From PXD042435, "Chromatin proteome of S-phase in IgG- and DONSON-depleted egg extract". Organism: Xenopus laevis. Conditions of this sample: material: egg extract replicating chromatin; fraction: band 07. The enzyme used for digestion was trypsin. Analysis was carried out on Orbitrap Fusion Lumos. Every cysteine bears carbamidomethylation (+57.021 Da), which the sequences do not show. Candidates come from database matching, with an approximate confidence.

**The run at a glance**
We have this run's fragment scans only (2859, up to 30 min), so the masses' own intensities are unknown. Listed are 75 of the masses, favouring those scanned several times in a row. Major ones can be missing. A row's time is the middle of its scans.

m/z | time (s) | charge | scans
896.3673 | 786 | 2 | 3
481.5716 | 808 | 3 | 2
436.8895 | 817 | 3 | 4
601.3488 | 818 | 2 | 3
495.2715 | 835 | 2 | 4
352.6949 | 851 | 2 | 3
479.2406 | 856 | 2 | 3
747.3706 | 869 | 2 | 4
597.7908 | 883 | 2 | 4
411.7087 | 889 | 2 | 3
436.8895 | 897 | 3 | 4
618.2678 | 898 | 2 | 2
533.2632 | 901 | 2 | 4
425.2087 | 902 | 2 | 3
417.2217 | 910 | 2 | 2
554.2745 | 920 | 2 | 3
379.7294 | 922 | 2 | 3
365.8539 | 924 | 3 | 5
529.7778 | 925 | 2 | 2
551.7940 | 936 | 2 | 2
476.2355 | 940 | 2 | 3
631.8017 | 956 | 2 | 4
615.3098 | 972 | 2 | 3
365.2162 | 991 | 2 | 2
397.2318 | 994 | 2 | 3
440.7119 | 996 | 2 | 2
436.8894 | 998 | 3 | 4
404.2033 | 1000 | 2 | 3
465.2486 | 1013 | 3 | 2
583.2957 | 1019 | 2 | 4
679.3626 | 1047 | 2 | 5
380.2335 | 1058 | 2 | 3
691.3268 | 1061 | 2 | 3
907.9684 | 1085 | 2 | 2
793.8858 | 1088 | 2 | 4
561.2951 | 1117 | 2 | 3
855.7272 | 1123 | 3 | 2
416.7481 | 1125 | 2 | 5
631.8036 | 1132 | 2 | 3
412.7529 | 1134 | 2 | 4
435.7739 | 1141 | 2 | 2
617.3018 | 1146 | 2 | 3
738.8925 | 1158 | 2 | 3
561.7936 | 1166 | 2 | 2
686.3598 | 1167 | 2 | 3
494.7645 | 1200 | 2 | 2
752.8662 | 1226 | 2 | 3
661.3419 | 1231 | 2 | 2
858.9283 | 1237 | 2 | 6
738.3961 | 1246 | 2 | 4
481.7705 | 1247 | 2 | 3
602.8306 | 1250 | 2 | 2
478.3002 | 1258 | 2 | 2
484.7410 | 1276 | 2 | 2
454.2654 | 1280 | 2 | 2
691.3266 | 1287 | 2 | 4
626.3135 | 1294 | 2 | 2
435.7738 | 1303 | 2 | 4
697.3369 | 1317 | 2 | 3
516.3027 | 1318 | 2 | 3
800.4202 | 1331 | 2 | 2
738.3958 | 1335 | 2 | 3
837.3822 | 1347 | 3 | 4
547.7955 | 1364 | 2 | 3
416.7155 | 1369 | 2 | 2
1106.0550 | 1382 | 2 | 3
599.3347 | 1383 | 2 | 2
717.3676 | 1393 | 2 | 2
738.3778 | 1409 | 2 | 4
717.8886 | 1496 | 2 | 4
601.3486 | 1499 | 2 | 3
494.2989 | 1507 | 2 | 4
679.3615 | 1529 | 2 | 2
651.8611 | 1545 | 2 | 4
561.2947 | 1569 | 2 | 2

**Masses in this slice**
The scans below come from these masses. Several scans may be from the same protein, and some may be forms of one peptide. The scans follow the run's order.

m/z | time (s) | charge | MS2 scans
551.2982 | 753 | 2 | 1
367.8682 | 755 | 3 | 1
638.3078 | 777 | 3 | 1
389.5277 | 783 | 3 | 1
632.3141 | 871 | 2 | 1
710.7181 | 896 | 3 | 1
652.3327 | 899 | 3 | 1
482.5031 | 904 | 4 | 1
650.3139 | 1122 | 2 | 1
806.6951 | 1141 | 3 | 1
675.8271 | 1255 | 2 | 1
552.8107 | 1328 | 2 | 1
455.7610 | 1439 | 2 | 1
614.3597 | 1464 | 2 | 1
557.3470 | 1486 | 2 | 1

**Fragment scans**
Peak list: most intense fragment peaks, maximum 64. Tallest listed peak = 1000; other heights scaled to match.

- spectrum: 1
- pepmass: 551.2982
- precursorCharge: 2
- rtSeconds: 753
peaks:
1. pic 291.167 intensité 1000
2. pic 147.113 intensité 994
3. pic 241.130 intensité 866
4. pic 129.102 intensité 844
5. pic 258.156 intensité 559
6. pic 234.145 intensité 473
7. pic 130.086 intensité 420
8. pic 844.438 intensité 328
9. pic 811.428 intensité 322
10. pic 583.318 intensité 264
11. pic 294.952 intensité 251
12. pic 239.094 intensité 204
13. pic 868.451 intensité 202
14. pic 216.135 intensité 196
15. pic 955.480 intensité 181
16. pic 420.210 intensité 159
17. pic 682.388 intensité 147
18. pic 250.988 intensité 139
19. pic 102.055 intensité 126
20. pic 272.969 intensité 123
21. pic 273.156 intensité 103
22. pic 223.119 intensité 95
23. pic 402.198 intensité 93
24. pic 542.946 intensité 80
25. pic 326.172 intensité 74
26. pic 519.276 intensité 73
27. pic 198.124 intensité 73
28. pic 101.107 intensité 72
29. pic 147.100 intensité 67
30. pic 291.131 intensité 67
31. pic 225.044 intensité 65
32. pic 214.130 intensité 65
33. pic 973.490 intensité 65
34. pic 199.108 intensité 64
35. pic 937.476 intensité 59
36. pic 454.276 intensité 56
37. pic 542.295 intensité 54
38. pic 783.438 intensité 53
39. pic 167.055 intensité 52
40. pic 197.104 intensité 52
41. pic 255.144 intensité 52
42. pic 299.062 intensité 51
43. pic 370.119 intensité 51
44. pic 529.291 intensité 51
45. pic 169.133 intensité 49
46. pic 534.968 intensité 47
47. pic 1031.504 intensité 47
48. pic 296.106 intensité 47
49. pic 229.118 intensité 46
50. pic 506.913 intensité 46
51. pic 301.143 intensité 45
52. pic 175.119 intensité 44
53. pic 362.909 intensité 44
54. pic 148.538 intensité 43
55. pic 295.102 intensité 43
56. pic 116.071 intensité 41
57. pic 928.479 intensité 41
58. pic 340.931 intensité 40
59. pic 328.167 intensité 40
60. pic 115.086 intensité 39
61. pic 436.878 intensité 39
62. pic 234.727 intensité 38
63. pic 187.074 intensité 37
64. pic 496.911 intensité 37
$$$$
Matched peaks:
  147.113 y1
  234.145 y2
  291.167 y3
  420.210 y4
  519.276 y5
  844.438 y8
  258.156 b2
  454.276 b4
  583.318 b5
  682.388 b6
  811.428 b7
  868.451 b8
  955.480 b9
  129.102 y1-H2O
  130.086 y1-NH3
  216.135 y2-H2O
  273.156 y3-H2O
  402.198 y4-H2O
  241.130 b2-NH3
  937.476 b9-H2O
  783.438 a7
  542.295 precursor-H2O 2+
  229.118 internal-VE
  326.172 internal-PVE
  101.107 immonium K
  102.055 immonium E
Proposed sequence: TRPVEVEGSK
Conf.: secure

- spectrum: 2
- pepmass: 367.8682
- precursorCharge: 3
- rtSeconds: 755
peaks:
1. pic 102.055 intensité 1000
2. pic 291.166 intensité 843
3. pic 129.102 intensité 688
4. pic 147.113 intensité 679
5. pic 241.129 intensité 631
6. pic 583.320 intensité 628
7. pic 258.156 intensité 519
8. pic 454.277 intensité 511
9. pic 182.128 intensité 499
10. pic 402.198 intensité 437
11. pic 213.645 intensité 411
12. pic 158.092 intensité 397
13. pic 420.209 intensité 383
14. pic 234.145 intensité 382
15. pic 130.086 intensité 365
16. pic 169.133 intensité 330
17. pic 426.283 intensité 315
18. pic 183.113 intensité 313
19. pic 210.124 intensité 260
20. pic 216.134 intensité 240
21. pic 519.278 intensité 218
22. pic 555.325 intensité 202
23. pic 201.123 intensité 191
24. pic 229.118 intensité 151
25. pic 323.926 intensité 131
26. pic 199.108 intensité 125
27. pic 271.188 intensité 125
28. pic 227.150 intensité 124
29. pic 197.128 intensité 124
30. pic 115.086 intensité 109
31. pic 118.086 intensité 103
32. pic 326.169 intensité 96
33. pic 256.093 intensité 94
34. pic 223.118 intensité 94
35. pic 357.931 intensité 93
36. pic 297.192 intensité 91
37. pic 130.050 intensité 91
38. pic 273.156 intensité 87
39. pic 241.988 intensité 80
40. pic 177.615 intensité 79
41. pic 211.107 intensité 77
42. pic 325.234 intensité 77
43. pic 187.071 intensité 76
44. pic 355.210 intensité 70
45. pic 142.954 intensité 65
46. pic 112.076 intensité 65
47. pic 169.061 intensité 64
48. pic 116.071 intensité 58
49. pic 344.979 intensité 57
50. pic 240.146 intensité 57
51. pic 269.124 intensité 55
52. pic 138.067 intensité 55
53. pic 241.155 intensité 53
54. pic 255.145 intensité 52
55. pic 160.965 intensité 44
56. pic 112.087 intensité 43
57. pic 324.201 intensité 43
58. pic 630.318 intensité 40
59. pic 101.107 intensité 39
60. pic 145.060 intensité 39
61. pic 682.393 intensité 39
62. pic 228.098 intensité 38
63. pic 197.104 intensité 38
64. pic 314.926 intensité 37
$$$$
Same neutral mass as scan 1, in a different charge state and at about the same time. The peaks in common include that scan's b4, b5, b6, y1, y2, y3, y4 and y5.
Matched peaks:
  147.113 y1
  234.145 y2
  291.166 y3
  420.209 y4
  519.278 y5
  258.156 b2
  355.210 b3
  454.277 b4
  583.320 b5
  682.393 b6
  129.102 y1-H2O
  130.086 y1-NH3
  216.134 y2-H2O
  273.156 y3-H2O
  402.198 y4-H2O
  240.146 b2-H2O
  241.129 b2-NH3
  426.283 a4
  555.325 a5
  145.060 internal-GS
  169.061 internal-EG-H2O
  169.133 internal-PV-CO
  187.071 internal-EG
  197.128 internal-PV
  201.123 internal-VE-CO
  211.107 internal-VE-H2O
  229.118 internal-VE
  326.169 internal-PVE
  101.107 immonium K
  102.055 immonium E
  112.087 immonium R-NH3
Proposed sequence: TRPVEVEGSK
Conf.: secure

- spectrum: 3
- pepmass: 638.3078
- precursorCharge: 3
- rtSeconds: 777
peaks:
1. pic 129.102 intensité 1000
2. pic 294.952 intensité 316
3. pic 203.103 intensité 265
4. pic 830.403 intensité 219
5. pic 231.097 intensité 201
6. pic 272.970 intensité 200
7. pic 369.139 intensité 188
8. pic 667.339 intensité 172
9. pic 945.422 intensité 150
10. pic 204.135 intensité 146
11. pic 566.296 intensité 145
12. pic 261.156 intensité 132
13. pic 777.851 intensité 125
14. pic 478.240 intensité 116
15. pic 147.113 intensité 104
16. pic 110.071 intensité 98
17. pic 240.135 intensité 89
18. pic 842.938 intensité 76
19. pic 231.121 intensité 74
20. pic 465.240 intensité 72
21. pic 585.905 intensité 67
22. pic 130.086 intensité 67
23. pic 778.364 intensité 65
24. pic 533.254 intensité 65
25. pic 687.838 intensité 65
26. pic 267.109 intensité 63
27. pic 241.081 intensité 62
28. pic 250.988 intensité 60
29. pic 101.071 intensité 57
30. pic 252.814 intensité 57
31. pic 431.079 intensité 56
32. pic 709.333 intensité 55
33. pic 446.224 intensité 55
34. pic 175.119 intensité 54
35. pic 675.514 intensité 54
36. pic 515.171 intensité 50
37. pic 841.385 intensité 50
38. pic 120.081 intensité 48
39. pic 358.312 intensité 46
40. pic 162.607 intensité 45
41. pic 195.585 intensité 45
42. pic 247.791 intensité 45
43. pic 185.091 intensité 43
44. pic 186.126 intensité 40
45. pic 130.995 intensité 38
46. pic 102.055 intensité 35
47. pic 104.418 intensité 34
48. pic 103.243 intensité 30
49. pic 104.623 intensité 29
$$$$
Matched peaks:
  147.113 y1
  204.135 y2
  261.156 y3
  465.240 y5
  566.296 y6
  667.339 y7
  830.403 y8
  945.422 y9
  709.333 y13 2+
  777.851 y14 2+
  231.097 b2
  129.102 y1-H2O
  130.086 y1-NH3
  186.126 y2-H2O
  478.240 b4-H2O
  533.254 b9-H2O 2+
  203.103 a2
  267.109 internal-HE
  101.071 immonium Q
  102.055 immonium E
  110.071 immonium H
  120.081 immonium F
Proposed sequence: TEKHESQKDYTTGFGGK
Conf.: secure

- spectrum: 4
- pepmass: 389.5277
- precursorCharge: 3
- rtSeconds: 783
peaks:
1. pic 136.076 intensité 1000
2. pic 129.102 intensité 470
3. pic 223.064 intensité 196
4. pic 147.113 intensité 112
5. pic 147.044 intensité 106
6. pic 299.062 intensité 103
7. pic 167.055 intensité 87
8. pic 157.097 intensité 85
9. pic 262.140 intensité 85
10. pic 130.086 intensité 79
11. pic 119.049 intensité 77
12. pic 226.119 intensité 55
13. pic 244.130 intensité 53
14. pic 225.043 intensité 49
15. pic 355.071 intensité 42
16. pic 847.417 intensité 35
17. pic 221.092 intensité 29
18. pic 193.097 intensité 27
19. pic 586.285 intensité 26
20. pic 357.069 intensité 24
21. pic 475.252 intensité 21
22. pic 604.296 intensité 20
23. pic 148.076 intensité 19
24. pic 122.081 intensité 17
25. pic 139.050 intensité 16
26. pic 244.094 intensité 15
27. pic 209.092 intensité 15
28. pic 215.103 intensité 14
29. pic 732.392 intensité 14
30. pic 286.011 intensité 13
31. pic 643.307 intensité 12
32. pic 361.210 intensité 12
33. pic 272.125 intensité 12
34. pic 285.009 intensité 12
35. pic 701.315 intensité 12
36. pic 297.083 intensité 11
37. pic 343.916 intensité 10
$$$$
Matched peaks:
  147.113 y1
  262.140 y2
  361.210 y3
  475.252 y4
  604.296 y5
  732.392 y6
  847.417 y7
  221.092 b2
  129.102 y1-H2O
  130.086 y1-NH3
  244.130 y2-H2O
  586.285 y5-H2O
  193.097 a2
  157.097 internal-GV
  215.103 internal-VD
  244.094 internal-EN
  272.125 internal-GVD
  136.076 immonium Y
Proposed sequence: YGVDKENVDK
Conf.: secure

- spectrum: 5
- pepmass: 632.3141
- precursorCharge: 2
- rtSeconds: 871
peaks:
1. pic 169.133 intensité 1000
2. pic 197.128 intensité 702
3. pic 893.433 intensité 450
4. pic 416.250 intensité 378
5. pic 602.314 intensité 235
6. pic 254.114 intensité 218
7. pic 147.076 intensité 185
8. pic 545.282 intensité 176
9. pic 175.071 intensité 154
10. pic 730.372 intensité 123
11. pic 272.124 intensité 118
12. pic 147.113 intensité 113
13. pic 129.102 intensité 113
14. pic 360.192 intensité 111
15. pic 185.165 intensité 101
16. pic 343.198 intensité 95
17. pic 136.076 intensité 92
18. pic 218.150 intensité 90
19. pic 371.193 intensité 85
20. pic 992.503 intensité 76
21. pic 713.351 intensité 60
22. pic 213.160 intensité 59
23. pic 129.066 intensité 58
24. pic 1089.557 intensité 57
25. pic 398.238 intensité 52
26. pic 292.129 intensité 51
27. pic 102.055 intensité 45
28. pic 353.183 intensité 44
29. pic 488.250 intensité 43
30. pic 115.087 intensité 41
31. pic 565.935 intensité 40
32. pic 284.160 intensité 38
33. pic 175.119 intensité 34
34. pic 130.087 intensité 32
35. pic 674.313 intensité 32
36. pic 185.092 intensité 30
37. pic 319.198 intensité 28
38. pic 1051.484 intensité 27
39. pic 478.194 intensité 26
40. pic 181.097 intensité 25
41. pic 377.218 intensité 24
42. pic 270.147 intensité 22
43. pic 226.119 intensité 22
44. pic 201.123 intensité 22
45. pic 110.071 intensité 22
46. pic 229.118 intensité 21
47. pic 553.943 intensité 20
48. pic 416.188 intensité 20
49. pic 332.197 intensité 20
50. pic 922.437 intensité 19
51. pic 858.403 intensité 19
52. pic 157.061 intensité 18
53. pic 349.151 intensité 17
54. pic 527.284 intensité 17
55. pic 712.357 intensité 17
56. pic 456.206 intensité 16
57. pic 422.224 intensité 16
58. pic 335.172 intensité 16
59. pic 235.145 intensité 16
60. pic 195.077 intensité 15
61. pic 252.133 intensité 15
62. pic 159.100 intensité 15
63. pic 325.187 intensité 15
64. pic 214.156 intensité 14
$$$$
Matched peaks:
  147.113 y1
  218.150 y2
  319.198 y3
  416.250 y4
  602.314 y6
  730.372 y7
  893.433 y8
  992.503 y9
  1089.557 y10
  175.071 b2
  272.124 b3
  371.193 b4
  129.102 y1-H2O
  130.087 y1-NH3
  201.123 y2-NH3
  398.238 y4-H2O
  527.284 y5-H2O
  712.357 y7-H2O
  713.351 y7-NH3
  157.061 b2-H2O
  254.114 b3-H2O
  353.183 b4-H2O
  147.076 a2
  343.198 a4
  169.133 internal-PV-CO
  185.092 internal-SP
  197.128 internal-PV
  252.133 internal-PTA-H2O
  270.147 internal-PTA
  284.160 internal-SPV
  292.129 internal-YQ
  349.151 internal-YQG
  360.192 internal-PVY
  478.194 internal-YQGE
  488.250 internal-PVYQ
  674.313 internal-PVYQGE
  102.055 immonium E
  136.076 immonium Y
Proposed sequence: SSPVYQGEPTAK
Conf.: secure

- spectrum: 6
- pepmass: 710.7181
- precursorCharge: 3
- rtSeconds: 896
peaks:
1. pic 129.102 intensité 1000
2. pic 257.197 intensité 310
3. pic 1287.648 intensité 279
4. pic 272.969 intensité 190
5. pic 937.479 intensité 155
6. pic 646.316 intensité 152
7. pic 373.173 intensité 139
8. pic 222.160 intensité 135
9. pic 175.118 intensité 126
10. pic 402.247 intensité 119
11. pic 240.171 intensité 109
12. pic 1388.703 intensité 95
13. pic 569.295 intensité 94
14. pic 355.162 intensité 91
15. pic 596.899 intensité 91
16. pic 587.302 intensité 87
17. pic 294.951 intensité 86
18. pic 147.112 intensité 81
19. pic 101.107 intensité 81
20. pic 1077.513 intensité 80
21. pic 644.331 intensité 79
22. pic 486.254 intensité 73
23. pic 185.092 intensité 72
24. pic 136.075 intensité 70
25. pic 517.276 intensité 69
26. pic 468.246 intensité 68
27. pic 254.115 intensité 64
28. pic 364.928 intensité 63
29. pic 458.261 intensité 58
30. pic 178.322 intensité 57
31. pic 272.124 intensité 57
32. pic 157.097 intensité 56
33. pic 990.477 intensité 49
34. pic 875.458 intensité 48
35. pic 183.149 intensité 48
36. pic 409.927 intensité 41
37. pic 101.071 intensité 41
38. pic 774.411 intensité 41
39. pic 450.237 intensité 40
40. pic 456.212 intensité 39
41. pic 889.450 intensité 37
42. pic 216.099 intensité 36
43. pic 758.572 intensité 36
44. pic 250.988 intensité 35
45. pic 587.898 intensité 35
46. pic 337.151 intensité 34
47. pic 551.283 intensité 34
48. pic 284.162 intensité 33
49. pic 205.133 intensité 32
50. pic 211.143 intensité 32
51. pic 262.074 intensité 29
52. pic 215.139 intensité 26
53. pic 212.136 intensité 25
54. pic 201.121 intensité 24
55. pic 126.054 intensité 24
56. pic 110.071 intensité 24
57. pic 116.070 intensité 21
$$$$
Matched peaks:
  175.118 y1
  402.247 y3
  517.276 y4
  646.316 y5
  774.411 y6
  875.458 y7
  990.477 y8
  1077.513 y9
  1287.648 y11
  644.331 y11 2+
  1388.703 y12
  937.479 y17 2+
  257.197 b2
  129.102 b2 2+
  240.171 b2-NH3
  101.107 a1
  157.097 internal-PS-CO
  183.149 internal-PL-CO
  185.092 internal-PS
  211.143 internal-PL
  215.139 internal-TI
  254.115 internal-PSS-H2O
  272.124 internal-PSS
  355.162 internal-KED-H2O
  373.173 internal-KED
  486.254 internal-PSSTI
  587.302 internal-PSSTIT
  101.071 immonium Q
Proposed sequence: KKPSSTITPLSDTKEDVQR
Conf.: secure

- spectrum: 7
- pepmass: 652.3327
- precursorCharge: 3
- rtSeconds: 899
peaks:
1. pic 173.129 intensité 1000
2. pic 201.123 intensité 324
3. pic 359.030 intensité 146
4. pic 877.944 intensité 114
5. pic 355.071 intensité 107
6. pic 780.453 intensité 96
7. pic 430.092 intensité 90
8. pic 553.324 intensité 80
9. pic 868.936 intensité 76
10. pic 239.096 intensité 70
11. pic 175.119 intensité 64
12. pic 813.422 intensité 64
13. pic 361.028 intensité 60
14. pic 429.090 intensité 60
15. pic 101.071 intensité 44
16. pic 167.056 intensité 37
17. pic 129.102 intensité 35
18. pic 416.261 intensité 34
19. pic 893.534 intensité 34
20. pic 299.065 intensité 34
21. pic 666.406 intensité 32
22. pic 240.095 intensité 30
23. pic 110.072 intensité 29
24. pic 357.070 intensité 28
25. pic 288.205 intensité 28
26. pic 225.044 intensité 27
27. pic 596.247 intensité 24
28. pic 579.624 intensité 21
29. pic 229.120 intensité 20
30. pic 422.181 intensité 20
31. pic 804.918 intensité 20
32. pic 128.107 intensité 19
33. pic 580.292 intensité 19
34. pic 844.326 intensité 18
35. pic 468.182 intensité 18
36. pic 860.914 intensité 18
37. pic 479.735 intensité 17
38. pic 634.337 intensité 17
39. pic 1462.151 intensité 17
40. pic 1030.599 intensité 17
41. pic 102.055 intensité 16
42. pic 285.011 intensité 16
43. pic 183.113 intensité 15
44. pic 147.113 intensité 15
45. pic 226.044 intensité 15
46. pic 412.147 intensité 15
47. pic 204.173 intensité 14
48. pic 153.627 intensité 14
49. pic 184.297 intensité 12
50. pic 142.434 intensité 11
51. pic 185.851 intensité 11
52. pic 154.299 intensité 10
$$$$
Matched peaks:
  175.119 y1
  288.205 y2
  416.261 y3
  553.324 y4
  666.406 y5
  780.453 y6
  893.534 y7
  1030.599 y8
  813.422 y14 2+
  877.944 y15 2+
  201.123 b2
  804.918 y14-NH3 2+
  868.936 y15-H2O 2+
  183.113 b2-H2O
  173.129 a2
  229.120 internal-VE
  101.071 immonium Q
  102.055 immonium E
  110.072 immonium H
Proposed sequence: TVEGSGHQEHINIHQLR
Conf.: secure

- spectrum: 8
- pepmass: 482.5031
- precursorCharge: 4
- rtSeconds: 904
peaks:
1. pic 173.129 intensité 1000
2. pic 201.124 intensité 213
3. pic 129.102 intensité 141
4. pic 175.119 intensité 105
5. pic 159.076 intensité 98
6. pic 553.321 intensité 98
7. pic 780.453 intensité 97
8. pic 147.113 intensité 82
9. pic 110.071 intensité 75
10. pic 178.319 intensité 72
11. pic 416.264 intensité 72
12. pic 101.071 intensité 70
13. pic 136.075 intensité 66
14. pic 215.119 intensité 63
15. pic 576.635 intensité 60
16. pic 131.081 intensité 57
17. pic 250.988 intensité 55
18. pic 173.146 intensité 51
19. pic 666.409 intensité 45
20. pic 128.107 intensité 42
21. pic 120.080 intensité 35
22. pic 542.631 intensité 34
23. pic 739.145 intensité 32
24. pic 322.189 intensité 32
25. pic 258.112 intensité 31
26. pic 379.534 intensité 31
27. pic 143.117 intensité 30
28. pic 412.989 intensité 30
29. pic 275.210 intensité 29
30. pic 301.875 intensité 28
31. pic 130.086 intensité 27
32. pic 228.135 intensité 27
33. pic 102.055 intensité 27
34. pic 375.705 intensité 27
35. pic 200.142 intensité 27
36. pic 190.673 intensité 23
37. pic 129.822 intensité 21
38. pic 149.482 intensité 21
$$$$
Matched peaks:
  175.119 y1
  416.264 y3
  553.321 y4
  666.409 y5
  780.453 y6
  201.124 b2
  173.129 a2
  131.081 internal-TG-CO
  159.076 internal-TG
  200.142 internal-IN-CO
  228.135 internal-IN
  258.112 internal-QE
  101.071 immonium Q
  102.055 immonium E
  110.071 immonium H
Proposed sequence: TVTGSGHQEHINIHQLR
Conf.: probable

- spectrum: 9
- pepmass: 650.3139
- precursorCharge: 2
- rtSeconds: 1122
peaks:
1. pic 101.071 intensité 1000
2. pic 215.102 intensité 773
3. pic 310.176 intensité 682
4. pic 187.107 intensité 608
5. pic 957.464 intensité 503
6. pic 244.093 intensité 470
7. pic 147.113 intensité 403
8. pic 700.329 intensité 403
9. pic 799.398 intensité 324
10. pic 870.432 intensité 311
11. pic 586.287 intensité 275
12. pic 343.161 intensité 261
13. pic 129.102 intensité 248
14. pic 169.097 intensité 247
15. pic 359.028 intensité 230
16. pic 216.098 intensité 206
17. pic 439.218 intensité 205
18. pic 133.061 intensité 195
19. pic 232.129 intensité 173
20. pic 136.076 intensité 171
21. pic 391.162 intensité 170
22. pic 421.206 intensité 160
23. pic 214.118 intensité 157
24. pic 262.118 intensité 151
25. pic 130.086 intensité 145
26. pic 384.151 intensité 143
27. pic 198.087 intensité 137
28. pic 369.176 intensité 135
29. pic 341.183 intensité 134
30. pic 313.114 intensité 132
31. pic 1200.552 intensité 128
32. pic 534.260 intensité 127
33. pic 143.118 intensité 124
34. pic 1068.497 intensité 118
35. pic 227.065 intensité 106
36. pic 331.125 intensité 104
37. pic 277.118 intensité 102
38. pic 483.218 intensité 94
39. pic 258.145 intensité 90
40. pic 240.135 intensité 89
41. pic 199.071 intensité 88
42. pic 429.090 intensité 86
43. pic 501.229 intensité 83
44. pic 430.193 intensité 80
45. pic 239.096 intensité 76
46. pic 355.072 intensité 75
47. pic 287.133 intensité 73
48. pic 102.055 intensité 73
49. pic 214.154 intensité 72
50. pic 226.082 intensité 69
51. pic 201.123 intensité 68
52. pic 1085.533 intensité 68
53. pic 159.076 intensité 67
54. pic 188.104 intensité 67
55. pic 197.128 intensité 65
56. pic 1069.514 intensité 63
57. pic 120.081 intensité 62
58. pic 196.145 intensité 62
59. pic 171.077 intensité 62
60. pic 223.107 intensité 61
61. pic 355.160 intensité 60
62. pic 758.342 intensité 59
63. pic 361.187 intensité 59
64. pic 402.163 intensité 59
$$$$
Matched peaks:
  147.113 y1
  310.176 y2
  439.218 y3
  586.287 y4
  700.329 y5
  799.398 y6
  870.432 y7
  957.464 y8
  1085.533 y9
  1200.552 y10
  215.102 b2
  343.161 b3
  430.193 b4
  501.229 b5
  129.102 y1-H2O
  130.086 y1-NH3
  421.206 y3-H2O
  1068.497 y9-NH3
  534.260 y9-H2O 2+
  483.218 b5-H2O
  187.107 a2
  159.076 internal-SA
  188.104 internal-QS-CO
  198.087 internal-QS-H2O
  214.118 internal-VN
  216.098 internal-QS
  240.135 internal-SAV-H2O
  244.093 internal-DQ
  258.145 internal-SAV
  262.118 internal-NF
  277.118 internal-FE
  287.133 internal-QSA
  313.114 internal-DQS-H2O
  331.125 internal-DQS
  361.187 internal-VNF
  391.162 internal-NFE
  402.163 internal-DQSA
  101.071 immonium Q
  102.055 immonium E
  120.081 immonium F
  136.076 immonium Y
Proposed sequence: VDQSAVNFEYK
Conf.: secure

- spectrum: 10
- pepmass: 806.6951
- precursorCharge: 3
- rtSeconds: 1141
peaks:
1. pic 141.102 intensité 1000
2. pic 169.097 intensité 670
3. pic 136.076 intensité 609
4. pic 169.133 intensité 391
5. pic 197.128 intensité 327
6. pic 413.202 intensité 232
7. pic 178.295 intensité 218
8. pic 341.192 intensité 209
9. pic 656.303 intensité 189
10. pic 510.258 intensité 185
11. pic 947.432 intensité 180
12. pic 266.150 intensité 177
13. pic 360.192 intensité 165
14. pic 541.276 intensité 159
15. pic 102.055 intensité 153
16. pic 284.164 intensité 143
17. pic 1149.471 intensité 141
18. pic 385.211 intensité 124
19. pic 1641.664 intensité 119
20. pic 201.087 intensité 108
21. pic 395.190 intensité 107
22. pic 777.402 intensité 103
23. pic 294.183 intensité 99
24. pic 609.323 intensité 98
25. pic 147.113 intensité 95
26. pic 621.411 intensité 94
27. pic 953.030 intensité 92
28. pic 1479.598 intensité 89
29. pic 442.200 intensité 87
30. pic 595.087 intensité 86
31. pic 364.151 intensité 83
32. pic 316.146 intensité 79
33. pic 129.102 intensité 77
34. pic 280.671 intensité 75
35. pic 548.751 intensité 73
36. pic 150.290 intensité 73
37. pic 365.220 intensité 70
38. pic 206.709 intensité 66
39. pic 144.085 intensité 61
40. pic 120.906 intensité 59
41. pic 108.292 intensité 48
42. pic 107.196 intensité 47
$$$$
Matched peaks:
  147.113 y1
  341.192 y3
  541.276 y5
  656.303 y6
  947.432 y8
  1149.471 y10
  1641.664 y14
  169.097 b2
  266.150 b3
  365.220 b4
  777.402 b8
  129.102 y1-H2O
  141.102 a2
  169.133 internal-PV-CO
  197.128 internal-PV
  201.087 internal-AE
  294.183 internal-PPV
  360.192 internal-PVY
  364.151 internal-YAE
  413.202 internal-PVSE
  510.258 internal-PPVSE
  609.323 internal-PVSEPV
  102.055 immonium E
  136.076 immonium Y
Proposed sequence: APPVSEPVYAEESDYQDAEGHK
Conf.: probable

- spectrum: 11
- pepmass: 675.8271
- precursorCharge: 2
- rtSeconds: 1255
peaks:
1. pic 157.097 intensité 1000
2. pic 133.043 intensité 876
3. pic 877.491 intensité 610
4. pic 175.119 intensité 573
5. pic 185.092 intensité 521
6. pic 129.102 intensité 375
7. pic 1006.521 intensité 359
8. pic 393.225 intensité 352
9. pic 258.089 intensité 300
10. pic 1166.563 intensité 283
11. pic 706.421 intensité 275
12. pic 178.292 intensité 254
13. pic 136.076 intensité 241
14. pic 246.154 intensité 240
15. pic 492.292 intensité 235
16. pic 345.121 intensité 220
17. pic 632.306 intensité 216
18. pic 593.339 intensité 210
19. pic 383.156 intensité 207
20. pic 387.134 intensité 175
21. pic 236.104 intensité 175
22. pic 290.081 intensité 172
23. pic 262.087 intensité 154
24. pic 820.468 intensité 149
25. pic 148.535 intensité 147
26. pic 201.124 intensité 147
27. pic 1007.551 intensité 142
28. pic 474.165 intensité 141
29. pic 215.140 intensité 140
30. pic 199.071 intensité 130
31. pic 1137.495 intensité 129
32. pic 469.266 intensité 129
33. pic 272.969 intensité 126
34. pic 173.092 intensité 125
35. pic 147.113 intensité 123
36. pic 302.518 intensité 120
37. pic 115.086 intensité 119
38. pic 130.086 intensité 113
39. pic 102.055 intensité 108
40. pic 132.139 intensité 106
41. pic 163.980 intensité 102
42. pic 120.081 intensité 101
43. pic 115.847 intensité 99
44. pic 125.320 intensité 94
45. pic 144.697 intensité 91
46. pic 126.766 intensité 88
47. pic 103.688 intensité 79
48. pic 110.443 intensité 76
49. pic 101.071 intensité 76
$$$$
Matched peaks:
  175.119 y1
  246.154 y2
  393.225 y3
  492.292 y4
  593.339 y5
  706.421 y6
  820.468 y7
  877.491 y8
  1006.521 y9
  1166.563 y10
  632.306 y11 2+
  185.092 b2
  345.121 b3
  474.165 b4
  157.097 a2
  201.124 internal-TV
  215.140 internal-LT
  258.089 internal-PC
  262.087 internal-CE-CO
  290.081 internal-CE
  387.134 internal-PCE
  102.055 immonium E
  120.081 immonium F
  133.043 immonium C(cam)
Proposed sequence: SPCEGNLTVFAR
Conf.: secure

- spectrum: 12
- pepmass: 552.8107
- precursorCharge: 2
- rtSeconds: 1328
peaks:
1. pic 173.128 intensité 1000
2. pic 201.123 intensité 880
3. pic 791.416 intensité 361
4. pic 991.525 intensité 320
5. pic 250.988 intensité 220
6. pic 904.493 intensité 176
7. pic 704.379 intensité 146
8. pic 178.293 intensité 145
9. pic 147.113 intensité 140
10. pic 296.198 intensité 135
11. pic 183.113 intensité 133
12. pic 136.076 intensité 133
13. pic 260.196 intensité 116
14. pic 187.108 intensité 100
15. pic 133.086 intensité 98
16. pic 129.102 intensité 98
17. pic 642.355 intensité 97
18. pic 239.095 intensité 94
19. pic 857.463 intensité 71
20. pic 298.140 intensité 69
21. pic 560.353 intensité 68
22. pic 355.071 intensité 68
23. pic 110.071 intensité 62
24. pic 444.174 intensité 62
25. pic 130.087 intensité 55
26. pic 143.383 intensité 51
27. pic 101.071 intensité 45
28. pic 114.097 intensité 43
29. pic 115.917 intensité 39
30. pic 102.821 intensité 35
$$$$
Matched peaks:
  147.113 y1
  260.196 y2
  704.379 y6
  791.416 y7
  904.493 y8
  991.525 y9
  201.123 b2
  129.102 y1-H2O
  130.087 y1-NH3
  183.113 b2-H2O
  296.198 b3-H2O
  173.128 a2
Proposed sequence: ISLSTEDVLK
Conf.: secure

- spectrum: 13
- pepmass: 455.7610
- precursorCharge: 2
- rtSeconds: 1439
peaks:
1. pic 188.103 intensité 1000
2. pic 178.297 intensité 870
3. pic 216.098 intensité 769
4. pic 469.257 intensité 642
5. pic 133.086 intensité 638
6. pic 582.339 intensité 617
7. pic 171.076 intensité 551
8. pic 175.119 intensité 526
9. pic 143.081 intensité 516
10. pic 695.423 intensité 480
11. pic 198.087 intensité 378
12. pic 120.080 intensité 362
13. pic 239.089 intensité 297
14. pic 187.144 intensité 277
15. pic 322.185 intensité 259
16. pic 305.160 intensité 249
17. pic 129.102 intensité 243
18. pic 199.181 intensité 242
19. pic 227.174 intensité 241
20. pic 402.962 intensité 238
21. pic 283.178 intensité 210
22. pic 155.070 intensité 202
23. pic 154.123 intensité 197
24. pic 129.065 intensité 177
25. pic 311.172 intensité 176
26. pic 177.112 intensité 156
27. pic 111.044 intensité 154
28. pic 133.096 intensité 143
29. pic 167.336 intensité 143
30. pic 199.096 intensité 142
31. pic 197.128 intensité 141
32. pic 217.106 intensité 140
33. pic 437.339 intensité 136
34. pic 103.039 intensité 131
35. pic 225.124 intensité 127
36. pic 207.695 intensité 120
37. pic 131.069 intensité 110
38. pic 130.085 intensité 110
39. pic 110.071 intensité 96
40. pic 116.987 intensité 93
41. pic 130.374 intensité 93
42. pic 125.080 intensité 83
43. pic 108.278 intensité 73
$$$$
Matched peaks:
  175.119 y1
  322.185 y2
  469.257 y3
  582.339 y4
  695.423 y5
  216.098 b2
  305.160 y2-NH3
  198.087 b2-H2O
  311.172 b3-H2O
  188.103 a2
  199.181 internal-LL-CO
  227.174 internal-LL
  120.080 immonium F
Proposed sequence: NTLLFFR
Conf.: uncertain
Also possible: NTILFFR - uncertain

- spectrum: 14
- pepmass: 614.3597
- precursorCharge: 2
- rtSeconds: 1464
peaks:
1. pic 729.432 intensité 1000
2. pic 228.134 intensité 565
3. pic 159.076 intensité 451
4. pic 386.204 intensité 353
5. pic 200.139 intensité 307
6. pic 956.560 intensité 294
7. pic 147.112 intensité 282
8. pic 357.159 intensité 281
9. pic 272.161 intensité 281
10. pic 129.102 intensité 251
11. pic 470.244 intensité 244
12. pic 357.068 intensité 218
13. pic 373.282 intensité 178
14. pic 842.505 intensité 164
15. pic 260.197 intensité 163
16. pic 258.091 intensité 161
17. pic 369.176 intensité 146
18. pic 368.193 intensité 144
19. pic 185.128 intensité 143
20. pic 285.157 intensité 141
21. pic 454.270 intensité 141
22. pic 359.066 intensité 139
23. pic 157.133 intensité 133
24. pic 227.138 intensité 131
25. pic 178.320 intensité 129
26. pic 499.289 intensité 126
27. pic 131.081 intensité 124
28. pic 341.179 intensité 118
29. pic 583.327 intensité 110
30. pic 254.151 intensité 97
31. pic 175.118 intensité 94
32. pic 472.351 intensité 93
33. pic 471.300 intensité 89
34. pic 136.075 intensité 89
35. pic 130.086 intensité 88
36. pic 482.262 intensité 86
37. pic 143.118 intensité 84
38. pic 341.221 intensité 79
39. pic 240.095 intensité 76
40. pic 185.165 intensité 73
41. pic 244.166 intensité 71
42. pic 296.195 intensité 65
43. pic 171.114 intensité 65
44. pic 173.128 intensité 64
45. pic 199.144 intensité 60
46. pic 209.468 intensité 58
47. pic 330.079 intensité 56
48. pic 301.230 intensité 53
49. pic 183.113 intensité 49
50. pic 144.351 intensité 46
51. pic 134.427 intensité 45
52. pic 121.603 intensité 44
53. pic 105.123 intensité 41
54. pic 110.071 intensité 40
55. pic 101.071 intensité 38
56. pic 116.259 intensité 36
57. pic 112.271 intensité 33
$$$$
Matched peaks:
  147.112 y1
  260.197 y2
  373.282 y3
  472.351 y4
  729.432 y6
  956.560 y8
  159.076 b2
  272.161 b3
  386.204 b4
  499.289 b5
  129.102 y1-H2O
  130.086 y1-NH3
  254.151 b3-H2O
  368.193 b4-H2O
  369.176 b4-NH3
  482.262 b5-NH3
  131.081 a2
  244.166 a3
  143.118 internal-GI-CO
  171.114 internal-GI
  200.139 internal-IN-CO
  228.134 internal-IN
  258.091 internal-PC
  285.157 internal-GIN
  341.221 internal-INL
  357.159 internal-PCV
  470.244 internal-LPCV
  583.327 internal-PCVLL
Proposed sequence: TGINLPCVLLK
Conf.: secure

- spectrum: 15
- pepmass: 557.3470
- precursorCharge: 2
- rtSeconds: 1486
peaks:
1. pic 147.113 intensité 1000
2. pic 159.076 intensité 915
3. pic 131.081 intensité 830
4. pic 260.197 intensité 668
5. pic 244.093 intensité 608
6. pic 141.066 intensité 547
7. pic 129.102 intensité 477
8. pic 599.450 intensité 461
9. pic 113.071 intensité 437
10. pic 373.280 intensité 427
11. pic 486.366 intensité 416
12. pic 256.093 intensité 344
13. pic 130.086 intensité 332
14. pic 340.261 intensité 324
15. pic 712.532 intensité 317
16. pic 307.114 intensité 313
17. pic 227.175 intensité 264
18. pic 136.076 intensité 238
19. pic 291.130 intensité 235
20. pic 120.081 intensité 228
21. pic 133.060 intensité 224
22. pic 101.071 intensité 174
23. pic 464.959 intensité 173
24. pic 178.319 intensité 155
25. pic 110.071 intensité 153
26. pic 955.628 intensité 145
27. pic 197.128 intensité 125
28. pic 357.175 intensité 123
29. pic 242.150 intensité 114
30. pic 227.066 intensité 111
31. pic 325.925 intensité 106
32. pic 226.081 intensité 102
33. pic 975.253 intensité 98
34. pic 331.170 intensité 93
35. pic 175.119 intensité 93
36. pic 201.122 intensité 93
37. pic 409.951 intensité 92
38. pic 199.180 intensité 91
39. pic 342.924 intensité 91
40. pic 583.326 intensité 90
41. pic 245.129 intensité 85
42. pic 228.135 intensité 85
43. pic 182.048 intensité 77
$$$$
Matched peaks:
  147.113 y1
  260.197 y2
  373.280 y3
  486.366 y4
  599.450 y5
  712.532 y6
  159.076 b2
  129.102 y1-H2O
  130.086 y1-NH3
  141.066 b2-H2O
  256.093 b3-H2O
  131.081 a2
  199.180 internal-IL-CO
  227.175 internal-IL
  242.150 internal-QI
  244.093 internal-DQ
  340.261 internal-ILL
  357.175 internal-DQI
  101.071 immonium Q
Proposed sequence: GTDQILLLLK
Conf.: secure

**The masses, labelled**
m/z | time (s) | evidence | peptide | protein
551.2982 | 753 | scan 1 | TRPVEVEGSK | cttn.L
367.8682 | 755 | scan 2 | TRPVEVEGSK | cttn.L
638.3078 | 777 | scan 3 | TEKHESQKDYTTGFGGK | cttn.L
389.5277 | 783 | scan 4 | YGVDKENVDK | cttn.L
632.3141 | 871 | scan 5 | SSPVYQGEPTAK | Fanconi anemia group B protein (A0A1L8HCW5)
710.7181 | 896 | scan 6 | KKPSSTITPLSDTKEDVQR | Fanconi anemia group B protein (A0A1L8HCW5)
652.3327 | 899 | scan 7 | TVEGSGHQEHINIHQLR | cttn.L
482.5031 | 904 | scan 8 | TVTGSGHQEHINIHQLR | a variant or close relative of cttn.L
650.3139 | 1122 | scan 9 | VDQSAVNFEYK | cttn.L
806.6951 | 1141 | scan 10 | APPVSEPVYAEESDYQDAEGHK | cttn.L
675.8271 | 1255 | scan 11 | SPCEGNLTVFAR | Fanconi anemia group B protein (A0A1L8HCW5)
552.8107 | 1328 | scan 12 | ISLSTEDVLK | Fanconi anemia group B protein (A0A1L8HCW5)
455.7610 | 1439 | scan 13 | NTLLFFR (I or L uncertain) | Fanconi anemia group B protein (A0A1L8HCW5)
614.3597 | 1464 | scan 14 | TGINLPCVLLK | Fanconi anemia group B protein (A0A1L8HCW5)
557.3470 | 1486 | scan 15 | GTDQILLLLK | Fanconi anemia group B protein (A0A1L8HCW5)

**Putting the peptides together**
- Scans 1, 2, 3, 4, 7, 8, 9 and 10: 7 peptides of Cortactin L homeolog (cttn.L, Q6GNQ0) or of its close relatives.
- Scans 5, 6, 11, 12, 13, 14 and 15: 7 peptides of Fanconi anemia group B protein (LOC108707919, A0A1L8HCW5). These scans cover residues 39-45, 85-95, 331-340, 530-541, 619-628, 709-720 and 791-809 of its 858 residues.